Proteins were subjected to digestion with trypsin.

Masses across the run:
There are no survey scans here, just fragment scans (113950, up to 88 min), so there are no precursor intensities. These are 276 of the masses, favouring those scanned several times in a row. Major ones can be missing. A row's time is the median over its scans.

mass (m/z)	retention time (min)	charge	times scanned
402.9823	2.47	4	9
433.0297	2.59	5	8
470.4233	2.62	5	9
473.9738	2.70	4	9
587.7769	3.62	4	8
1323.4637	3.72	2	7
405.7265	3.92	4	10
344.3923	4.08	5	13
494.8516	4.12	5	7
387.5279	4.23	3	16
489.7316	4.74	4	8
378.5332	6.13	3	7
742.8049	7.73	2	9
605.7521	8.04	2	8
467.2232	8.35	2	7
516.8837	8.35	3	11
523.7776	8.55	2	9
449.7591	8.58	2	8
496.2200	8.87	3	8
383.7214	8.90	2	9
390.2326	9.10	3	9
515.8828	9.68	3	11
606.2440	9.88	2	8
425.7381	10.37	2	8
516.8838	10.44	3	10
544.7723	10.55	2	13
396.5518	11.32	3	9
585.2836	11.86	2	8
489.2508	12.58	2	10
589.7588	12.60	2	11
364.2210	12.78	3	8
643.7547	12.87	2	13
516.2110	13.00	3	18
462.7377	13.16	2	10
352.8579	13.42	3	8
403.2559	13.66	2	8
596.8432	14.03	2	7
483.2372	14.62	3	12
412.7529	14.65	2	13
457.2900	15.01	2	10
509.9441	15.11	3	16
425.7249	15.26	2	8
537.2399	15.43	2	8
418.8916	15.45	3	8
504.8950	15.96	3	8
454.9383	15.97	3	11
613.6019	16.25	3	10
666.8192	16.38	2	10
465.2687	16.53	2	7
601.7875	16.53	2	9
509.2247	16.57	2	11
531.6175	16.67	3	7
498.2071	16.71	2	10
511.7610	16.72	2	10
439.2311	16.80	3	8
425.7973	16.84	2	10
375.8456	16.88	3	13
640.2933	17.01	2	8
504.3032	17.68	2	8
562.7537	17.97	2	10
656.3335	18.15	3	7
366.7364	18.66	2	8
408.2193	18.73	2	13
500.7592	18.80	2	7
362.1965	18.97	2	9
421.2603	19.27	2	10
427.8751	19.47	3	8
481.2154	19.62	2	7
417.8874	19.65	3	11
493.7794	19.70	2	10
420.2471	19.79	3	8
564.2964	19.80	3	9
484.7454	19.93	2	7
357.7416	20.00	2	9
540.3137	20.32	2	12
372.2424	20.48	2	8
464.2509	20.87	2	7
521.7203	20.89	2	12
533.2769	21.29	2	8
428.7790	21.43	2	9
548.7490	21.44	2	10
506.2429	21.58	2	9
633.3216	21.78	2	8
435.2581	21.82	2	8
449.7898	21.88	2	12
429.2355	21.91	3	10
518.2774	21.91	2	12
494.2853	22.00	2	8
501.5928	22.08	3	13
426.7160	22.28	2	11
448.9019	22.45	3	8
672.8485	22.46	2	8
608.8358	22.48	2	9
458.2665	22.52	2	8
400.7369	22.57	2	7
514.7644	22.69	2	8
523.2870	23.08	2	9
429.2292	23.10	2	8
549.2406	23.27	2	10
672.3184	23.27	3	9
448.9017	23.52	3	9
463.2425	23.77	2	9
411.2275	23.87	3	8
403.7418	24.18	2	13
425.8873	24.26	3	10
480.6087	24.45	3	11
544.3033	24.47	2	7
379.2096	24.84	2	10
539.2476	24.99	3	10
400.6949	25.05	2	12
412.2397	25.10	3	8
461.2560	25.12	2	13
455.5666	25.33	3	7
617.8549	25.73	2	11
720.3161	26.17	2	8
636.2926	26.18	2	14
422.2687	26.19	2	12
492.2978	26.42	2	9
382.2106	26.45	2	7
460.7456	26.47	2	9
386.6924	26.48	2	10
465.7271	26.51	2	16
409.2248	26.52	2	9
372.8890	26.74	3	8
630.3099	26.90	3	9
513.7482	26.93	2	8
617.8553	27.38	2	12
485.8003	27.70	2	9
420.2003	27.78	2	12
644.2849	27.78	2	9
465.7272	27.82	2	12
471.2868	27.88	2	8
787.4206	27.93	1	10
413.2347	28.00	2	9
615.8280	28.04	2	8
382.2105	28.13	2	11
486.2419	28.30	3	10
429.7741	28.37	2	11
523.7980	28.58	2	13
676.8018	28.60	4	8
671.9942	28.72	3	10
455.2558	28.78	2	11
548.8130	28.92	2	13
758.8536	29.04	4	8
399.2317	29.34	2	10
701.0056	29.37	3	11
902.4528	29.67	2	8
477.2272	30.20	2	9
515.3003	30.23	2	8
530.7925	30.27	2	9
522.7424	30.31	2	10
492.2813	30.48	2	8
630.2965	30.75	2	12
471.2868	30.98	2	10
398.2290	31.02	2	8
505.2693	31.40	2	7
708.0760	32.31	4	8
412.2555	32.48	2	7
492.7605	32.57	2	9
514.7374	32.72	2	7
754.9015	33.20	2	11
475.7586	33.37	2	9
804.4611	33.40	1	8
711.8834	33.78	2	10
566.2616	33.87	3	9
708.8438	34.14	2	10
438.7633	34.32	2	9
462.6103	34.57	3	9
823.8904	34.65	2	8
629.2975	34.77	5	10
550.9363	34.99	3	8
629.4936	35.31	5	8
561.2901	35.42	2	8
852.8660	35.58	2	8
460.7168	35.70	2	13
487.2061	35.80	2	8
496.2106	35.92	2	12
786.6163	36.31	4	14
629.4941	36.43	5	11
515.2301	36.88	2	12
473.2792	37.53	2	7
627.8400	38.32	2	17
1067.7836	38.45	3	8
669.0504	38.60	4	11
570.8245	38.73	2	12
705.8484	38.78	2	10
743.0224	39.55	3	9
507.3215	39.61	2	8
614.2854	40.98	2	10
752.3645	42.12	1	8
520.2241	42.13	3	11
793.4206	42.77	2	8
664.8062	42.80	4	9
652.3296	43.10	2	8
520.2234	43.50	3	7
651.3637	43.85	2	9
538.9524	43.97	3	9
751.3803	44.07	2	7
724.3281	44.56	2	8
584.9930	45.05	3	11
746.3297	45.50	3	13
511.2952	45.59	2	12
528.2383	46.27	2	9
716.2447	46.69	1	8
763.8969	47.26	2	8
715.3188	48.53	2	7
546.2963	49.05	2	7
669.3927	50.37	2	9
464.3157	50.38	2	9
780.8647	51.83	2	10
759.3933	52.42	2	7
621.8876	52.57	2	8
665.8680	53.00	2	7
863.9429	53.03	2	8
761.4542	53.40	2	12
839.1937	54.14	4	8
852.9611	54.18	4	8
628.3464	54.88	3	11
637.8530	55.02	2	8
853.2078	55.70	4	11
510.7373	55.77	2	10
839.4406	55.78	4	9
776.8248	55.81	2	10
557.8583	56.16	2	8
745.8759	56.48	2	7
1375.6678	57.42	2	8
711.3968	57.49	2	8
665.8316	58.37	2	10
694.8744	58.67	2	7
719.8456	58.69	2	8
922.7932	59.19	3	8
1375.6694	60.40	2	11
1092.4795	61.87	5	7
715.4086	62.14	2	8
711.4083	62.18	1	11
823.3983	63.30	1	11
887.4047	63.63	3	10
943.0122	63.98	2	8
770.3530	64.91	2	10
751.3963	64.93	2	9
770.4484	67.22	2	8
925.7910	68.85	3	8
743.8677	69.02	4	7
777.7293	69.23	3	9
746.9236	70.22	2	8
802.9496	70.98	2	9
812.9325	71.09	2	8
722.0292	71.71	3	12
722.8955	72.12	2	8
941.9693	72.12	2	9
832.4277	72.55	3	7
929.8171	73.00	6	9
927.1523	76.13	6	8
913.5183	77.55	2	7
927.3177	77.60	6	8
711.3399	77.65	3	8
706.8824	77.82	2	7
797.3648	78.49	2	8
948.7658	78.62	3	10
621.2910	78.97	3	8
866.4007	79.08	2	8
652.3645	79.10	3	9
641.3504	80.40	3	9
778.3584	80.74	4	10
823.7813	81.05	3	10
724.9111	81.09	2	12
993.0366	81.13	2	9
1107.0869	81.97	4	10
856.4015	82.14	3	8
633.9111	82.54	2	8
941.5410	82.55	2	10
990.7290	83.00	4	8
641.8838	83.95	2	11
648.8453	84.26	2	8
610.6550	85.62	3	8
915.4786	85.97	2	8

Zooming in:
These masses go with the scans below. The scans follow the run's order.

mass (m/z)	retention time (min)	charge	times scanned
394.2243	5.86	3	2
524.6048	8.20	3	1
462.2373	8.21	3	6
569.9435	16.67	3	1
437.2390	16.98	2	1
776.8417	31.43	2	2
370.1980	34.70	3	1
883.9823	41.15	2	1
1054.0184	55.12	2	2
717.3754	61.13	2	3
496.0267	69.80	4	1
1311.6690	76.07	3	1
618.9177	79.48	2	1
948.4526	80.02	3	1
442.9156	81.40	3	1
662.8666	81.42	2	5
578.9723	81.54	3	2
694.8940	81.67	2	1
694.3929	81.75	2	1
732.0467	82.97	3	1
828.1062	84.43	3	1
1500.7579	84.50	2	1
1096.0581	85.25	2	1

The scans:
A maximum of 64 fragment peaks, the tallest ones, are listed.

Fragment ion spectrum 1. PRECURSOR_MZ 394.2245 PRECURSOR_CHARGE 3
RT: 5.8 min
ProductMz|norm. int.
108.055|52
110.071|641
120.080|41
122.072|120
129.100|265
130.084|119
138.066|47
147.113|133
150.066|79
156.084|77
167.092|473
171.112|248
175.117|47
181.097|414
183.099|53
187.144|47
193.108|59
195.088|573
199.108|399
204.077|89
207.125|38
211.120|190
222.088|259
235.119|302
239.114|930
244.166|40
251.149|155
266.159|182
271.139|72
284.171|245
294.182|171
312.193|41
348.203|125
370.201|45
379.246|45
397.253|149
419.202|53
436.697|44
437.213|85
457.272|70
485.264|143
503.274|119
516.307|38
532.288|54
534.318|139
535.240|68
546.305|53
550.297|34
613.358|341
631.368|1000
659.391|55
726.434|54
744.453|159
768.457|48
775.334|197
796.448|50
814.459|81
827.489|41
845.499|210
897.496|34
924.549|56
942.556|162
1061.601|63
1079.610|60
Best hit: THPTIPHLHK
Confidence in the match: almost certain, 99%
Fragment matches: 147.11 -> y1 | 284.17 -> y2 | 397.25 -> y3 | 534.32 -> y4 | 631.37 -> y5 | 744.45 -> y6 | 845.50 -> y7 | 942.56 -> y8 | 1079.61 -> y9 | 239.11 -> b2 | 437.21 -> b4 | 550.30 -> b5 | 897.50 -> b8 | 130.08 -> y1-NH3 | 266.16 -> y2-H2O | 379.25 -> y3-H2O | 516.31 -> y4-H2O | 827.49 -> y7-H2O | 924.55 -> y8-H2O | 1061.60 -> y9-H2O | 419.20 -> b4-H2O | 532.29 -> b5-H2O | 211.12 -> a2 | 171.11 -> PT-CO internal | 181.10 -> PT-H2O internal | 199.11 -> PT internal | 207.13 -> HP-CO internal | 235.12 -> HP internal | 251.15 -> HL internal | 294.18 -> PTI-H2O internal | 312.19 -> PTI internal | 348.20 -> IPH internal | 485.26 -> PHLH internal | 546.31 -> PTIPH internal | 659.39 -> PTIPHL internal | 110.07 -> H immonium

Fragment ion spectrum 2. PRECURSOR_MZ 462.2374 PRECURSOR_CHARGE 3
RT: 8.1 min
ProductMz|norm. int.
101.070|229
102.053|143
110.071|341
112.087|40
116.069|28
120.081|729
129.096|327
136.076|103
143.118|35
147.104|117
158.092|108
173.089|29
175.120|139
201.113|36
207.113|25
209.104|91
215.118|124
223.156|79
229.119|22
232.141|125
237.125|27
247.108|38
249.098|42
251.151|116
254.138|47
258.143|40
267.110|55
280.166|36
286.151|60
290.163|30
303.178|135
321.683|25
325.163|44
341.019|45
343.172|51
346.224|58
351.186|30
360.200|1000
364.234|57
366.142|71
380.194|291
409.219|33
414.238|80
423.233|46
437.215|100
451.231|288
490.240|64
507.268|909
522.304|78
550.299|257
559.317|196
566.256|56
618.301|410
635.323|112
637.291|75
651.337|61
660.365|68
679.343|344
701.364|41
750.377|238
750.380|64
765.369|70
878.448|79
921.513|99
Best hit: IEHAVEAQFGAGR
Confidence in the match: almost certain, 99%
Fragment matches: 175.12 -> y1 | 232.14 -> y2 | 303.18 -> y3 | 360.20 -> y4 | 507.27 -> y5 | 254.14 -> y5²⁺ | 635.32 -> y6 | 380.19 -> b3 | 451.23 -> b4 | 550.30 -> b5 | 679.34 -> b6 | 750.38 -> b7 | 158.09 -> y1-NH3 | 286.15 -> y3-NH3 | 343.17 -> y4-NH3 | 490.24 -> y5-NH3 | 618.30 -> y6-NH3 | 423.23 -> a4 | 522.30 -> a5 | 209.10 -> HA internal | 229.12 -> VE internal | 249.10 -> EH-H2O internal | 267.11 -> EH internal | 437.22 -> EHAV internal | 101.07 -> Q immonium | 110.07 -> H immonium | 112.09 -> R-NH3 immonium | 120.08 -> F immonium

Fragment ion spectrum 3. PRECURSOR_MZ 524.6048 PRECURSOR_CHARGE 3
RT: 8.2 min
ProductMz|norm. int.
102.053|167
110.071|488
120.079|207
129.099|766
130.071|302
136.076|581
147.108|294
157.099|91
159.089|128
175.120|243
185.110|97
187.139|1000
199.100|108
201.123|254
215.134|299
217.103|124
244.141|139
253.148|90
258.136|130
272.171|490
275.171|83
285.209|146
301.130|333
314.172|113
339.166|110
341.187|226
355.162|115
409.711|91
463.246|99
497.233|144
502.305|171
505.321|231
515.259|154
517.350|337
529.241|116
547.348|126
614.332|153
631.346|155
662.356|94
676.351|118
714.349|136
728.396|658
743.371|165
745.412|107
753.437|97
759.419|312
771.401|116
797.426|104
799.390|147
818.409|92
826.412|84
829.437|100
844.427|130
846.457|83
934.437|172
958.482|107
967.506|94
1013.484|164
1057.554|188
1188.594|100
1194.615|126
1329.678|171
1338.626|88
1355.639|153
Best hit: TIYHVETPEVQQK
Confidence in the match: almost certain, 99%
Fragment matches: 275.17 -> y2 | 502.31 -> y4 | 631.35 -> y5 | 728.40 -> y6 | 829.44 -> y7 | 958.48 -> y8 | 1057.55 -> y9 | 1194.62 -> y10 | 515.26 -> b4 | 258.14 -> b4²⁺ | 614.33 -> b5 | 743.37 -> b6 | 844.43 -> b7 | 826.41 -> b7-H2O | 529.24 -> YHVE internal | 110.07 -> H immonium | 136.08 -> Y immonium

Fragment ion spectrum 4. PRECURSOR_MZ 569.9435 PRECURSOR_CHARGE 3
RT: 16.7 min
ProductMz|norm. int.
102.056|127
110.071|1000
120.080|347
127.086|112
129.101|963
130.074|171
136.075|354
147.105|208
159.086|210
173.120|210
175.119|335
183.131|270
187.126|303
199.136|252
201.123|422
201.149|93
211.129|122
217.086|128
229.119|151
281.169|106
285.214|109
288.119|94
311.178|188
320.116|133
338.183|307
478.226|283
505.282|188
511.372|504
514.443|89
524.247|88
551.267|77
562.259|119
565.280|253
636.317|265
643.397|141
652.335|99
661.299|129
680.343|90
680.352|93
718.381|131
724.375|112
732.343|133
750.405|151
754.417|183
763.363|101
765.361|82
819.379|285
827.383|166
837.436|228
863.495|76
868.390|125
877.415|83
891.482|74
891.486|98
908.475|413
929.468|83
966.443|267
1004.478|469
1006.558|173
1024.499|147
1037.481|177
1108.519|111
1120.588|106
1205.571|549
Best hit: ITDATPAAFSAHADYR selected as M+1
Confidence in the match: almost certain, 98%
Fragment matches: 175.12 -> y1 | 338.18 -> y2 | 524.25 -> y4 | 661.30 -> y5 | 732.34 -> y6 | 819.38 -> y7 | 966.44 -> y8 | 1037.48 -> y9 | 1108.52 -> y10 | 1205.57 -> y11 | 652.34 -> b7-H2O | 288.12 -> TDA internal | 110.07 -> H immonium | 120.08 -> F immonium | 136.08 -> Y immonium

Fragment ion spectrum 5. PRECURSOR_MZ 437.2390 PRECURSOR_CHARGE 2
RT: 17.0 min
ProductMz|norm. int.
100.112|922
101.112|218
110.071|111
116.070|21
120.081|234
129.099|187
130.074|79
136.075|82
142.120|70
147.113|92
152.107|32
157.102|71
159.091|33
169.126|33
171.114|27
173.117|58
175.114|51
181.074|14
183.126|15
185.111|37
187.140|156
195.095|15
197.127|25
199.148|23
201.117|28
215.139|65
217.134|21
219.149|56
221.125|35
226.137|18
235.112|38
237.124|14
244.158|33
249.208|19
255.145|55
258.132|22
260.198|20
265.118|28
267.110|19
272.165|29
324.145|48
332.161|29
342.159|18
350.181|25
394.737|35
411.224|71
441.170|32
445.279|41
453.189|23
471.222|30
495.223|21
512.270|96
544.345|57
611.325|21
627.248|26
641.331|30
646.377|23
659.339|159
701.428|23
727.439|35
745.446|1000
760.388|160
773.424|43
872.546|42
Best hit: LTFTYTK
Confidence in the match: almost certain, 99%
Fragment matches: 147.11 -> y1 | 411.22 -> y3 | 512.27 -> y4 | 659.34 -> y5 | 760.39 -> y6 | 215.14 -> b2 | 641.33 -> y5-H2O | 197.13 -> b2-H2O | 120.08 -> F immonium | 136.08 -> Y immonium

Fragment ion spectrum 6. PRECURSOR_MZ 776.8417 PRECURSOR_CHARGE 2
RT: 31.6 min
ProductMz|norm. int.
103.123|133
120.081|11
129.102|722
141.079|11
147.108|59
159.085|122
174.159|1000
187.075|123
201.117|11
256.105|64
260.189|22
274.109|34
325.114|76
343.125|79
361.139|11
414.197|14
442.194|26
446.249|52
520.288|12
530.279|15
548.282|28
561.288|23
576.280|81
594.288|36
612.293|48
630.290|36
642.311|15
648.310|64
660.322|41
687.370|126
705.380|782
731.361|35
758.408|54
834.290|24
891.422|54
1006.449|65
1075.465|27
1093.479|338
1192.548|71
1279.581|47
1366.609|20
Best hit: DASSVSDNESDWLK
Confidence in the match: highly likely, 90%
Fragment matches: 891.42 -> y7 | 1006.45 -> y8 | 1093.48 -> y9 | 1192.55 -> y10 | 1279.58 -> y11 | 1366.61 -> y12 | 187.08 -> b2 | 361.14 -> b4 | 129.10 -> y1-H2O | 1075.47 -> y9-H2O | 343.13 -> b4-H2O | 442.19 -> b5-H2O

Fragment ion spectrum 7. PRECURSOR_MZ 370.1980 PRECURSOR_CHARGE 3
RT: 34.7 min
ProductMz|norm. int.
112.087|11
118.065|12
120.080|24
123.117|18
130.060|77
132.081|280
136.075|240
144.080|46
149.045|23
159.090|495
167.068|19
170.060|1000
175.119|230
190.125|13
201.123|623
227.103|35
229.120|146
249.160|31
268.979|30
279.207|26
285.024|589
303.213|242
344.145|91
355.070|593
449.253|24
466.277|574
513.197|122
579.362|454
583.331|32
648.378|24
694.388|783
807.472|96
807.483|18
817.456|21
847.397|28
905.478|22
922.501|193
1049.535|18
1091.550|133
Best hit: WDLDLYKR
Confidence in the match: almost certain, 99%
Fragment matches: 175.12 -> y1 | 303.21 -> y2 | 466.28 -> y3 | 579.36 -> y4 | 694.39 -> y5 | 807.47 -> y6 | 922.50 -> y7 | 449.25 -> y3-NH3 | 905.48 -> y7-NH3 | 201.12 -> DL-CO internal | 229.12 -> DL internal | 344.15 -> DLD internal | 112.09 -> R-NH3 immonium | 136.08 -> Y immonium | 159.09 -> W immonium

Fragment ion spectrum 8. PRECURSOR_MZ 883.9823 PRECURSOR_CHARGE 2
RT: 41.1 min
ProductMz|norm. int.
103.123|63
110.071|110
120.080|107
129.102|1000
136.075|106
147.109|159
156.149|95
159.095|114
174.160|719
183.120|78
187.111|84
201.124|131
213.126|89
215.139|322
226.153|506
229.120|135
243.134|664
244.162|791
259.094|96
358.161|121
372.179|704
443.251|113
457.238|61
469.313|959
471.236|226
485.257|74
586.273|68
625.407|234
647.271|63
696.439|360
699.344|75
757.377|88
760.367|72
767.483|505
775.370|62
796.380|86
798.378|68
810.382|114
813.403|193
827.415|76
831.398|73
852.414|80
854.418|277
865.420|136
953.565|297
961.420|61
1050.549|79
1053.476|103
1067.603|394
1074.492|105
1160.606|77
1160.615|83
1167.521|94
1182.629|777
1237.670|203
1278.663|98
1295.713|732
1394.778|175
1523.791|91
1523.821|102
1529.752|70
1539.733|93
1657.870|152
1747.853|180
Best hit: LEEVLDNWAAGVPKPK selected as M+1
Confidence in the match: almost certain, 99%
Fragment matches: 244.16 -> y2 | 469.31 -> y4 | 625.41 -> y6 | 696.44 -> y7 | 767.48 -> y8 | 953.57 -> y9 | 1067.60 -> y10 | 1182.63 -> y11 | 1295.71 -> y12 | 1394.78 -> y13 | 1523.82 -> y14 | 243.13 -> b2 | 372.18 -> b3 | 471.24 -> b4 | 699.34 -> b6 | 813.40 -> b7 | 129.10 -> y1-H2O | 226.15 -> y2-H2O | 1278.66 -> y12-NH3 | 796.38 -> b7-NH3 | 1053.48 -> b9-NH3 | 215.14 -> a2 | 443.25 -> a4 | 201.12 -> EV-CO internal | 229.12 -> EV internal | 259.09 -> EE internal | 358.16 -> EEV internal | 159.10 -> W immonium

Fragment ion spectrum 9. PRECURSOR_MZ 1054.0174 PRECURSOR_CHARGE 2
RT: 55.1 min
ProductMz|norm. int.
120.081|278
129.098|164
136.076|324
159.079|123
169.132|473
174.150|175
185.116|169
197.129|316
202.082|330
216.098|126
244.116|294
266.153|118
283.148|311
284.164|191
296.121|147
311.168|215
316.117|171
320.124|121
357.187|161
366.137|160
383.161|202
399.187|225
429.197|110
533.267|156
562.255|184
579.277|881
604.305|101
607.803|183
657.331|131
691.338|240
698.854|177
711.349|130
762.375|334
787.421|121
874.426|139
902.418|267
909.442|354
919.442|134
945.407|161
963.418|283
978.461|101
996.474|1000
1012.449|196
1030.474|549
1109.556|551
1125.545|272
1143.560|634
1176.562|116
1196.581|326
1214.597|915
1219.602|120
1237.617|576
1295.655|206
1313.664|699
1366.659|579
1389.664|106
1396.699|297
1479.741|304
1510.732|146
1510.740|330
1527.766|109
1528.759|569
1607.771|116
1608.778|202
Best hit: ENLFFNHQLAVTNPVSNY
Confidence in the match: highly likely, 90%
Fragment matches: 296.12 -> y2 | 383.16 -> y3 | 579.28 -> y5 | 902.42 -> b7 | 1030.47 -> b8 | 1143.56 -> b9 | 1214.60 -> b10 | 607.80 -> b10²⁺ | 1313.66 -> b11 | 657.33 -> b11²⁺ | 1528.76 -> b13 | 562.26 -> y5-NH3 | 1125.55 -> b9-H2O | 1196.58 -> b10-H2O | 1295.66 -> b11-H2O | 1396.70 -> b12-H2O | 698.85 -> b12-H2O²⁺ | 1510.74 -> b13-H2O | 1608.78 -> b14-NH3 | 216.10 -> a2 | 874.43 -> a7 | 169.13 -> PV-CO internal | 197.13 -> PV internal | 202.08 -> SN internal | 120.08 -> F immonium | 136.08 -> Y immonium

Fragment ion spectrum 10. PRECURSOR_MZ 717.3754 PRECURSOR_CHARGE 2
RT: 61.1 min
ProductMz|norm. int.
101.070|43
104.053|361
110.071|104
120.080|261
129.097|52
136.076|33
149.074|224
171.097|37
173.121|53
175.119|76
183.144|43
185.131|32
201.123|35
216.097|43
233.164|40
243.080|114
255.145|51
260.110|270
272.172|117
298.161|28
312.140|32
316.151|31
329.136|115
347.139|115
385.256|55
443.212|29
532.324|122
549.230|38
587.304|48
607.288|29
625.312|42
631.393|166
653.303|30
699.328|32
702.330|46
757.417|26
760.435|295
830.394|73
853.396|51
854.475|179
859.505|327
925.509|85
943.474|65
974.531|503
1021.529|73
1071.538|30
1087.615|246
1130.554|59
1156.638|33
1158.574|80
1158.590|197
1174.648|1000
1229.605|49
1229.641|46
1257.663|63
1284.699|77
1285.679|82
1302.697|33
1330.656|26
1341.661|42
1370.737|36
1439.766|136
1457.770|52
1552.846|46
Best hit: MQSLDVEVFLPR
Confidence in the match: almost certain, 99%
Fragment matches: 175.12 -> y1 | 272.17 -> y2 | 385.26 -> y3 | 532.32 -> y4 | 631.39 -> y5 | 760.44 -> y6 | 859.51 -> y7 | 974.53 -> y8 | 1087.62 -> y9 | 1174.65 -> y10 | 1302.70 -> y11 | 260.11 -> b2 | 347.14 -> b3 | 255.15 -> y2-NH3 | 1156.64 -> y10-H2O | 1284.70 -> y11-H2O | 1285.68 -> y11-NH3 | 243.08 -> b2-NH3 | 201.12 -> SL internal | 216.10 -> QS internal | 316.15 -> SLD internal | 443.21 -> DVEV internal | 101.07 -> Q immonium | 104.05 -> M immonium | 120.08 -> F immonium

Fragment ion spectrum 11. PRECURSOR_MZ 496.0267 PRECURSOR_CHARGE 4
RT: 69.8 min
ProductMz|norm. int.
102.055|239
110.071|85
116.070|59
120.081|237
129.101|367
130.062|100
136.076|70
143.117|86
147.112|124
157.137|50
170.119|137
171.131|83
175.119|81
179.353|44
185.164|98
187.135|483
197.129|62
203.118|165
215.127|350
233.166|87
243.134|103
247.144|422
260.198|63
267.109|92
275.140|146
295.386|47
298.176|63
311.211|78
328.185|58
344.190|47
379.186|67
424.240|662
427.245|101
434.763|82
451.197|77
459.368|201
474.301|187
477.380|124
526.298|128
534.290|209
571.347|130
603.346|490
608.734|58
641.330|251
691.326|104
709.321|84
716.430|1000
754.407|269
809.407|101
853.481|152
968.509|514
Best hit: SKLELETLVDVIDHELK
Confidence in the match: almost certain, 99%
Fragment matches: 147.11 -> y1 | 260.20 -> y2 | 526.30 -> y4 | 641.33 -> y5 | 754.41 -> y6 | 853.48 -> y7 | 427.25 -> y7²⁺ | 968.51 -> y8 | 534.29 -> y9²⁺ | 571.35 -> b5 | 129.10 -> y1-H2O | 311.21 -> b3-H2O | 328.19 -> LVD internal | 102.06 -> E immonium | 110.07 -> H immonium

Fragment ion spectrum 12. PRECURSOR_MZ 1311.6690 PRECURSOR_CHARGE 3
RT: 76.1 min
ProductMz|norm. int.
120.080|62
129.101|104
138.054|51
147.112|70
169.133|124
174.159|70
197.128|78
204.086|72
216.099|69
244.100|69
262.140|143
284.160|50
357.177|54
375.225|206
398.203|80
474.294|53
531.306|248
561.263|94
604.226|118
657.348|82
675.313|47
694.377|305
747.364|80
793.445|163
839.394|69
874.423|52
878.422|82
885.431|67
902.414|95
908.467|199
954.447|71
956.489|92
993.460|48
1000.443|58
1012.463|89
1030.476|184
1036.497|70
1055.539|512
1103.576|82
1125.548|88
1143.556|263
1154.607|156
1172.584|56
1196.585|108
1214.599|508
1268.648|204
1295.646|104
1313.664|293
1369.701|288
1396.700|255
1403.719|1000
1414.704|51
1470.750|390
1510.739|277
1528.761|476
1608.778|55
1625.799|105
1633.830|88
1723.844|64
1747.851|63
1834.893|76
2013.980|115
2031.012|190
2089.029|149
Best hit: FVKENLFFNHQLAVTNPVSNYTTNVFDVYGVIDK
Confidence in the match: almost certain, 99%
Fragment matches: 147.11 -> y1 | 262.14 -> y2 | 375.23 -> y3 | 474.29 -> y4 | 531.31 -> y5 | 694.38 -> y6 | 793.45 -> y7 | 908.47 -> y8 | 1055.54 -> y9 | 1154.61 -> y10 | 1268.65 -> y11 | 1369.70 -> y12 | 1470.75 -> y13 | 1633.83 -> y14 | 1747.85 -> y15 | 874.42 -> y15²⁺ | 1834.89 -> y16 | 2031.01 -> y18 | 129.10 -> y1-H2O | 2013.98 -> y18-NH3 | 284.16 -> PVS internal | 357.18 -> ENL internal | 398.20 -> NPVS internal | 561.26 -> PVSNY internal | 120.08 -> F immonium

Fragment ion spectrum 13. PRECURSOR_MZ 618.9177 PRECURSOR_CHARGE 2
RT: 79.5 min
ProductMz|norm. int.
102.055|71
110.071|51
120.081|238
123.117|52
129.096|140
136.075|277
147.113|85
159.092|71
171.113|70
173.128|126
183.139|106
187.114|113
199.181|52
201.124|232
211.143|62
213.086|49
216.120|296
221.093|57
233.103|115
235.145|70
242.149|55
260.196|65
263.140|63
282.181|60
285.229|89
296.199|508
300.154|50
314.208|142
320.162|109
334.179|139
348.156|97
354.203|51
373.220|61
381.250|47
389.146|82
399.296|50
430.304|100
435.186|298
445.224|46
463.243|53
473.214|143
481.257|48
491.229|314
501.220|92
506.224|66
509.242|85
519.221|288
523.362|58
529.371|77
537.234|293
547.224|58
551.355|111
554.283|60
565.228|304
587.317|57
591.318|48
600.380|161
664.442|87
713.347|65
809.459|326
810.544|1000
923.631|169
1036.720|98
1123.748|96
Best hit: LSILPIAVGLLK
Confidence in the match: about even, 50%
Alternatives: ISILPIAVGLLK, about even, 50%
Fragment matches for the first candidate: 147.11 -> y1 | 260.20 -> y2 | 430.30 -> y4 | 529.37 -> y5 | 810.54 -> y8 | 923.63 -> y9 | 1036.72 -> y10 | 1123.75 -> y11 | 201.12 -> b2 | 314.21 -> b3 | 296.20 -> b3-H2O | 173.13 -> a2 | 282.18 -> PIA internal | 381.25 -> PIAV internal | 551.36 -> PIAVGL internal

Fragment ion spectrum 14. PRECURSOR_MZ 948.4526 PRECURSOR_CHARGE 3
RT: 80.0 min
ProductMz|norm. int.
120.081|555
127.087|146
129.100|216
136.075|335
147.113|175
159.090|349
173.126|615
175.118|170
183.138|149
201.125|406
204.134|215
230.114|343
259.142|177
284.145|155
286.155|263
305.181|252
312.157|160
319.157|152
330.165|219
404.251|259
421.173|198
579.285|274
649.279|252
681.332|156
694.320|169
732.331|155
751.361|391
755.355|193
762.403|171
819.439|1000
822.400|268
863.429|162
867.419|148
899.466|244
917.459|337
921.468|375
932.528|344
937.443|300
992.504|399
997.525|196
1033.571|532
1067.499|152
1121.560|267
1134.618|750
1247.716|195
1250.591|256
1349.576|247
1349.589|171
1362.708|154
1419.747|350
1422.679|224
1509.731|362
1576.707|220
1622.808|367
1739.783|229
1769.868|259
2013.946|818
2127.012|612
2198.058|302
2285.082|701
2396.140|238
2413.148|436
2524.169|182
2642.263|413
Best hit: SITQESALDEFLSTAELADKDFAADR
Confidence in the match: highly likely, 90%
Fragment matches: 175.12 -> y1 | 579.29 -> y5 | 694.32 -> y6 | 822.40 -> y7 | 937.44 -> y8 | 1121.56 -> y10 | 1250.59 -> y11 | 1422.68 -> y13 | 1509.73 -> y14 | 755.36 -> y14²⁺ | 1622.81 -> y15 | 1769.87 -> y16 | 2013.95 -> y18 | 2127.01 -> y19 | 2198.06 -> y20 | 2285.08 -> y21 | 201.13 -> b2 | 2396.14 -> y22-H2O | 2524.17 -> y23-H2O | 1576.71 -> b15-NH3 | 173.13 -> a2 | 120.08 -> F immonium

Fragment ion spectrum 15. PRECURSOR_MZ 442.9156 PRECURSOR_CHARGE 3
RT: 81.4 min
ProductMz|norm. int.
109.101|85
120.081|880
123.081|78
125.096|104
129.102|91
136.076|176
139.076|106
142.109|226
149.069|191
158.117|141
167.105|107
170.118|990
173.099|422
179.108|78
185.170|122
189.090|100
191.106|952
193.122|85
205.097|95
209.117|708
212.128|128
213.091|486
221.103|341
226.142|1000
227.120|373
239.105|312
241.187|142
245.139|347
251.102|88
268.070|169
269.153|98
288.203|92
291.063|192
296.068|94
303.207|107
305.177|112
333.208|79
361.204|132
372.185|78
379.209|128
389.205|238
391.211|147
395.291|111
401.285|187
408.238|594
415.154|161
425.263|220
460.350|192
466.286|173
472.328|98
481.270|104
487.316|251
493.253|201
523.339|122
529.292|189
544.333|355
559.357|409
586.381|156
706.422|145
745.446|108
Best hit: GFVTDVFSAIIR selected as M+2
Confidence in the match: highly likely, 90%
Fragment matches: 288.20 -> y2 | 401.29 -> y3 | 472.33 -> y4 | 559.36 -> y5 | 706.42 -> y6 | 205.10 -> b2 | 120.08 -> F immonium

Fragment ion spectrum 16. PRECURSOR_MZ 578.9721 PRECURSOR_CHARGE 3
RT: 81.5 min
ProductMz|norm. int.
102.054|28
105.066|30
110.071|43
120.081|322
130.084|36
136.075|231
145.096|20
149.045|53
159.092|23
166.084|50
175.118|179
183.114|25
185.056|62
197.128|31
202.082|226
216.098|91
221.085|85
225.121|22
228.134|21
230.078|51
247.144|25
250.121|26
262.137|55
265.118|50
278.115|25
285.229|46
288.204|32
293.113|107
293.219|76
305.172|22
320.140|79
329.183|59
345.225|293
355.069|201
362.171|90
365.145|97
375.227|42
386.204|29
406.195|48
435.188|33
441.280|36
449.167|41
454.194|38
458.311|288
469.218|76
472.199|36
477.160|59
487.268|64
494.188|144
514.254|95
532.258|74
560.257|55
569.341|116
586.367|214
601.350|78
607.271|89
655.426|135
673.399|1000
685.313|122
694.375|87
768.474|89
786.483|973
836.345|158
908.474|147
Best hit: SNYELNDILSQLGIR
Confidence in the match: almost certain, 99%
Fragment matches: 175.12 -> y1 | 288.20 -> y2 | 345.23 -> y3 | 458.31 -> y4 | 586.37 -> y5 | 673.40 -> y6 | 786.48 -> y7 | 202.08 -> b2 | 365.15 -> b3 | 494.19 -> b4 | 607.27 -> b5 | 836.35 -> b7 | 441.28 -> y4-NH3 | 569.34 -> y5-NH3 | 768.47 -> y7-H2O | 185.06 -> b2-NH3 | 477.16 -> b4-NH3 | 216.10 -> SQ internal | 228.13 -> LN internal | 230.08 -> ND internal | 265.12 -> YE-CO internal | 278.12 -> NY internal | 293.11 -> YE internal | 329.18 -> LSQ internal | 386.20 -> SQLG internal | 406.20 -> YEL internal | 102.05 -> E immonium | 136.08 -> Y immonium

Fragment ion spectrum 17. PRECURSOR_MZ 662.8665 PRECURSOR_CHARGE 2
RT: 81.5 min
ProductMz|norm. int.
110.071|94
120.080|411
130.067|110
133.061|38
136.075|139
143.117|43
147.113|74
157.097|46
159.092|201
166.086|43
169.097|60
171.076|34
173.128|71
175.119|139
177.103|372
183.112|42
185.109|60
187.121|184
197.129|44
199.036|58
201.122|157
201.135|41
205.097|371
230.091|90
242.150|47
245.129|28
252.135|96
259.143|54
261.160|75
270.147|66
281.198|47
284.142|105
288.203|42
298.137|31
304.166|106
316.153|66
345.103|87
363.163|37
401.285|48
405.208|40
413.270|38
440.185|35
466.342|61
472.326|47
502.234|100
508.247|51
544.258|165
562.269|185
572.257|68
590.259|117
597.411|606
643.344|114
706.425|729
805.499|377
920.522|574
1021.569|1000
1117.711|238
Best hit: GFVTDVFSAIIR
Confidence in the match: almost certain, 99%
Fragment matches: 175.12 -> y1 | 288.20 -> y2 | 401.29 -> y3 | 472.33 -> y4 | 706.43 -> y6 | 805.50 -> y7 | 920.52 -> y8 | 1021.57 -> y9 | 205.10 -> b2 | 304.17 -> b3 | 405.21 -> b4 | 502.23 -> b5-H2O | 177.10 -> a2 | 173.13 -> VT-CO internal | 183.11 -> VT-H2O internal | 201.12 -> VT internal | 298.14 -> VTD-H2O internal | 316.15 -> VTD internal | 120.08 -> F immonium

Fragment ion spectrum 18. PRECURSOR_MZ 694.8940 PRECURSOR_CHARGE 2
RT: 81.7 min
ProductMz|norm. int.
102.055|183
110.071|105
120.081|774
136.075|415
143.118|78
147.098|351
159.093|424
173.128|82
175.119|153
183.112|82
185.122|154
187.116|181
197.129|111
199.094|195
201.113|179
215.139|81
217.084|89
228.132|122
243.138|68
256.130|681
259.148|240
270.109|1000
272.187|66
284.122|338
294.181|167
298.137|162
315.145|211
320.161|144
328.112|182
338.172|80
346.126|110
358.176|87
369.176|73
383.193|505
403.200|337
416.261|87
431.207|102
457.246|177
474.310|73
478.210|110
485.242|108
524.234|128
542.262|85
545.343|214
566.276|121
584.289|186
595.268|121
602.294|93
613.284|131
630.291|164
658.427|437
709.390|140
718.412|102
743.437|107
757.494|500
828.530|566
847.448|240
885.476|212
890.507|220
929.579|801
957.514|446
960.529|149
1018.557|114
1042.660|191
Best hit: ESELTAVIASVLR selected as M+1
Confidence in the match: almost certain, 99%
Fragment matches: 175.12 -> y1 | 474.31 -> y4 | 545.34 -> y5 | 658.43 -> y6 | 757.49 -> y7 | 828.53 -> y8 | 929.58 -> y9 | 1042.66 -> y10 | 217.08 -> b2 | 346.13 -> b3 | 328.11 -> b3-H2O | 613.28 -> b6-H2O | 102.06 -> a1

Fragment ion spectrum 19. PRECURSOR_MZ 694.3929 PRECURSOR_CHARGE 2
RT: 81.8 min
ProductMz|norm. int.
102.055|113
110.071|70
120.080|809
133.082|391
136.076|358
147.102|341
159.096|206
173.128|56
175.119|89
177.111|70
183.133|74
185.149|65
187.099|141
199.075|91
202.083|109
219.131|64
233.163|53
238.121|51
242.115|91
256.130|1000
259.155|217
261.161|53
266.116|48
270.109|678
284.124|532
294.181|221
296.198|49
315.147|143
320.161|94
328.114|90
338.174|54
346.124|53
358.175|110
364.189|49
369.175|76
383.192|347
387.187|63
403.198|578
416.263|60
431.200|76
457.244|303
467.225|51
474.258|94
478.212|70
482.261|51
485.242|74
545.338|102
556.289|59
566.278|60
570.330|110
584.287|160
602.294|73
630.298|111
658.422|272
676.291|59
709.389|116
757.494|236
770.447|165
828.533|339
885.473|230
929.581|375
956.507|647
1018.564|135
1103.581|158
Best hit: ESELTAVIASVLR
Confidence in the match: highly likely, 90%
Fragment matches: 175.12 -> y1 | 545.34 -> y5 | 658.42 -> y6 | 757.49 -> y7 | 828.53 -> y8 | 929.58 -> y9 | 346.12 -> b3 | 199.08 -> b2-H2O | 328.11 -> b3-H2O | 102.06 -> a1

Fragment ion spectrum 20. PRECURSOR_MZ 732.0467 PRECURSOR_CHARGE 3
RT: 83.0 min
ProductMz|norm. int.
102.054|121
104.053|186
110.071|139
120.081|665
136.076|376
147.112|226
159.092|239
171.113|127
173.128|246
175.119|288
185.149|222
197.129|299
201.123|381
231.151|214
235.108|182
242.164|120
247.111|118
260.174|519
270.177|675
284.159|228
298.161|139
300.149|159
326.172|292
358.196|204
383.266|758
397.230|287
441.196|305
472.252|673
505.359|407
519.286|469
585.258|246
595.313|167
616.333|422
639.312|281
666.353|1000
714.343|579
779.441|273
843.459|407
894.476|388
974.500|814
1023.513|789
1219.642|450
Best hit: DLEKPFLMPVEDIFSISGR selected as M+1
Confidence in the match: highly likely, 90%
Fragment matches: 175.12 -> y1 | 519.29 -> y5 | 666.35 -> y6 | 779.44 -> y7 | 894.48 -> y8 | 1023.51 -> y9 | 1219.64 -> y11 | 843.46 -> b7 | 974.50 -> b8 | 201.12 -> a2 | 197.13 -> PV internal | 235.11 -> FS internal | 326.17 -> PVE internal | 441.20 -> PVED internal | 102.05 -> E immonium | 104.05 -> M immonium | 120.08 -> F immonium

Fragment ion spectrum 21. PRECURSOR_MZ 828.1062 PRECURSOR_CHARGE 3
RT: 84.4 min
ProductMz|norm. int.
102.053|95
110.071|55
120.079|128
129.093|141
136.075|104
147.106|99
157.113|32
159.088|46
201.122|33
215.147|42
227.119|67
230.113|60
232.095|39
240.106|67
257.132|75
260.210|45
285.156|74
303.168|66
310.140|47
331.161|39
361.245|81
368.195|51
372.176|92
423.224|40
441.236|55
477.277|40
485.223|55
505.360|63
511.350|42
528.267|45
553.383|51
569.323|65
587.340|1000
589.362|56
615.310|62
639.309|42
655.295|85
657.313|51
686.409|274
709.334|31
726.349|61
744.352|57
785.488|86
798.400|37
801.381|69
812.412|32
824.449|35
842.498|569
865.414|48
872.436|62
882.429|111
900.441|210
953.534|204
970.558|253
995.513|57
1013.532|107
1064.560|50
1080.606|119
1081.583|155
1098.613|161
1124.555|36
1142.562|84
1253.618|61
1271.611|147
Best hit: SSGVNGIEGVIEEIQQGVVPETIK
Confidence in the match: almost certain, 99%
Fragment matches: 361.25 -> y3 | 587.34 -> y5 | 686.41 -> y6 | 842.50 -> y8 | 970.56 -> y9 | 1098.61 -> y10 | 232.10 -> b3 | 331.16 -> b4 | 615.31 -> b7 | 744.35 -> b8 | 801.38 -> b9 | 900.44 -> b10 | 1013.53 -> b11 | 1142.56 -> b12 | 1271.61 -> b13 | 953.53 -> y9-NH3 | 1080.61 -> y10-H2O | 1081.58 -> y10-NH3 | 726.35 -> b8-H2O | 882.43 -> b10-H2O | 995.51 -> b11-H2O | 1124.56 -> b12-H2O | 303.17 -> a4 | 285.16 -> NGI internal | 372.18 -> IEE internal | 441.24 -> PETI internal

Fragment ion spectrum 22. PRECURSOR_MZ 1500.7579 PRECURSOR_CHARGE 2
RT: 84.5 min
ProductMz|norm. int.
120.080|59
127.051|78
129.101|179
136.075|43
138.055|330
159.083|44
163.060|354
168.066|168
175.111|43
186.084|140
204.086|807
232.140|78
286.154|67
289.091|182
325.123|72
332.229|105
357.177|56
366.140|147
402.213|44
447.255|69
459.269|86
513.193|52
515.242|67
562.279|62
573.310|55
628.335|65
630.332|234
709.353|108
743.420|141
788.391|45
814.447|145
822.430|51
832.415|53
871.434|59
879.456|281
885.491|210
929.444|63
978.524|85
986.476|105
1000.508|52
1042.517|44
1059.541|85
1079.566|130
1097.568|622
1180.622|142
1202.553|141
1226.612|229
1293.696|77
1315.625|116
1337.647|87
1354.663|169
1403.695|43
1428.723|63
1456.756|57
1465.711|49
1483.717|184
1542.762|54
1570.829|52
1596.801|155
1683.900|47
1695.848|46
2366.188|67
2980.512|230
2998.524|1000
Best hit: GAIDELGFKLEDLLEQEPDAALGNGGLGR selected as M+3
Confidence in the match: almost certain, 98%
Fragment matches: 232.14 -> y2 | 459.27 -> y5 | 573.31 -> y6 | 630.33 -> y7 | 743.42 -> y8 | 814.45 -> y9 | 885.49 -> y10 | 1000.51 -> y11 | 1097.57 -> y12 | 1226.61 -> y13 | 1354.66 -> y14 | 1483.72 -> y15 | 1596.80 -> y16 | 357.18 -> b4 | 822.43 -> b15²⁺ | 1079.57 -> y12-H2O | 1337.65 -> y14-NH3 | 1465.71 -> y15-H2O | 1403.70 -> b28-NH3²⁺ | 120.08 -> F immonium

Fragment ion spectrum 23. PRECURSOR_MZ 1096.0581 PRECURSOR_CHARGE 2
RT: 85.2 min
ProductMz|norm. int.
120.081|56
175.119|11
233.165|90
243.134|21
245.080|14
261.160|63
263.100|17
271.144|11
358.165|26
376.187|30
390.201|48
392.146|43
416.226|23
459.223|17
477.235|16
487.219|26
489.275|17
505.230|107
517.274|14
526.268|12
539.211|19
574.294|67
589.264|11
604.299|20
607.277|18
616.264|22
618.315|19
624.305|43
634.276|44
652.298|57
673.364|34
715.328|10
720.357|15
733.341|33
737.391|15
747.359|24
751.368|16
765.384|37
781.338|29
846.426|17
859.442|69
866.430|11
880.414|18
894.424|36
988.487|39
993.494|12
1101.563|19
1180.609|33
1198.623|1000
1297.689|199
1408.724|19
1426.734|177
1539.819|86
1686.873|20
Best hit: FIEDFLEVPIEWVGTGPSR
Confidence in the match: almost certain, 99%
Fragment matches: 175.12 -> y1 | 416.23 -> y4 | 517.27 -> y5 | 574.29 -> y6 | 673.36 -> y7 | 859.44 -> y8 | 988.49 -> y9 | 1101.56 -> y10 | 1198.62 -> y11 | 1297.69 -> y12 | 1426.73 -> y13 | 1539.82 -> y14 | 1686.87 -> y15 | 261.16 -> b2 | 390.20 -> b3 | 505.23 -> b4 | 652.30 -> b5 | 765.38 -> b6 | 894.42 -> b7 | 993.49 -> b8 | 1180.61 -> y11-H2O | 1408.72 -> y13-H2O | 487.22 -> b4-H2O | 233.17 -> a2 | 477.24 -> a4 | 624.31 -> a5 | 737.39 -> a6 | 866.43 -> a7 | 243.13 -> IE internal | 376.19 -> DFL internal | 392.15 -> EDF internal | 489.28 -> FLEV internal | 526.27 -> PIEW internal | 120.08 -> F immonium

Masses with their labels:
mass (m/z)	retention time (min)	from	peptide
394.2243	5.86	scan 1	THPTIPHLHK
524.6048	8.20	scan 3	TIYHVETPEVQQK
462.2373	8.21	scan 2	IEHAVEAQFGAGR
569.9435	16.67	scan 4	ITDATPAAFSAHADYR selected as M+1
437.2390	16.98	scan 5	LTFTYTK
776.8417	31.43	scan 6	DASSVSDNESDWLK
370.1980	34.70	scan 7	WDLDLYKR
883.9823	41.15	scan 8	LEEVLDNWAAGVPKPK selected as M+1
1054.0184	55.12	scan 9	ENLFFNHQLAVTNPVSNY
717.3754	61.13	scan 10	MQSLDVEVFLPR
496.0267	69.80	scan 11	SKLELETLVDVIDHELK
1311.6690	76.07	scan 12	FVKENLFFNHQLAVTNPVSNYTTNVFDVYGVIDK
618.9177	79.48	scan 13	LSILPIAVGLLK (I or L uncertain)
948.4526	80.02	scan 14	SITQESALDEFLSTAELADKDFAADR
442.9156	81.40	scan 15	GFVTDVFSAIIR selected as M+2
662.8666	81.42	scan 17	GFVTDVFSAIIR
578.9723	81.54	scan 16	SNYELNDILSQLGIR
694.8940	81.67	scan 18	ESELTAVIASVLR selected as M+1
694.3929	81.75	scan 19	ESELTAVIASVLR
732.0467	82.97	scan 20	DLEKPFLMPVEDIFSISGR selected as M+1
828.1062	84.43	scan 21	SSGVNGIEGVIEEIQQGVVPETIK
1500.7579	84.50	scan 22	GAIDELGFKLEDLLEQEPDAALGNGGLGR selected as M+3
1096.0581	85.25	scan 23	FIEDFLEVPIEWVGTGPSR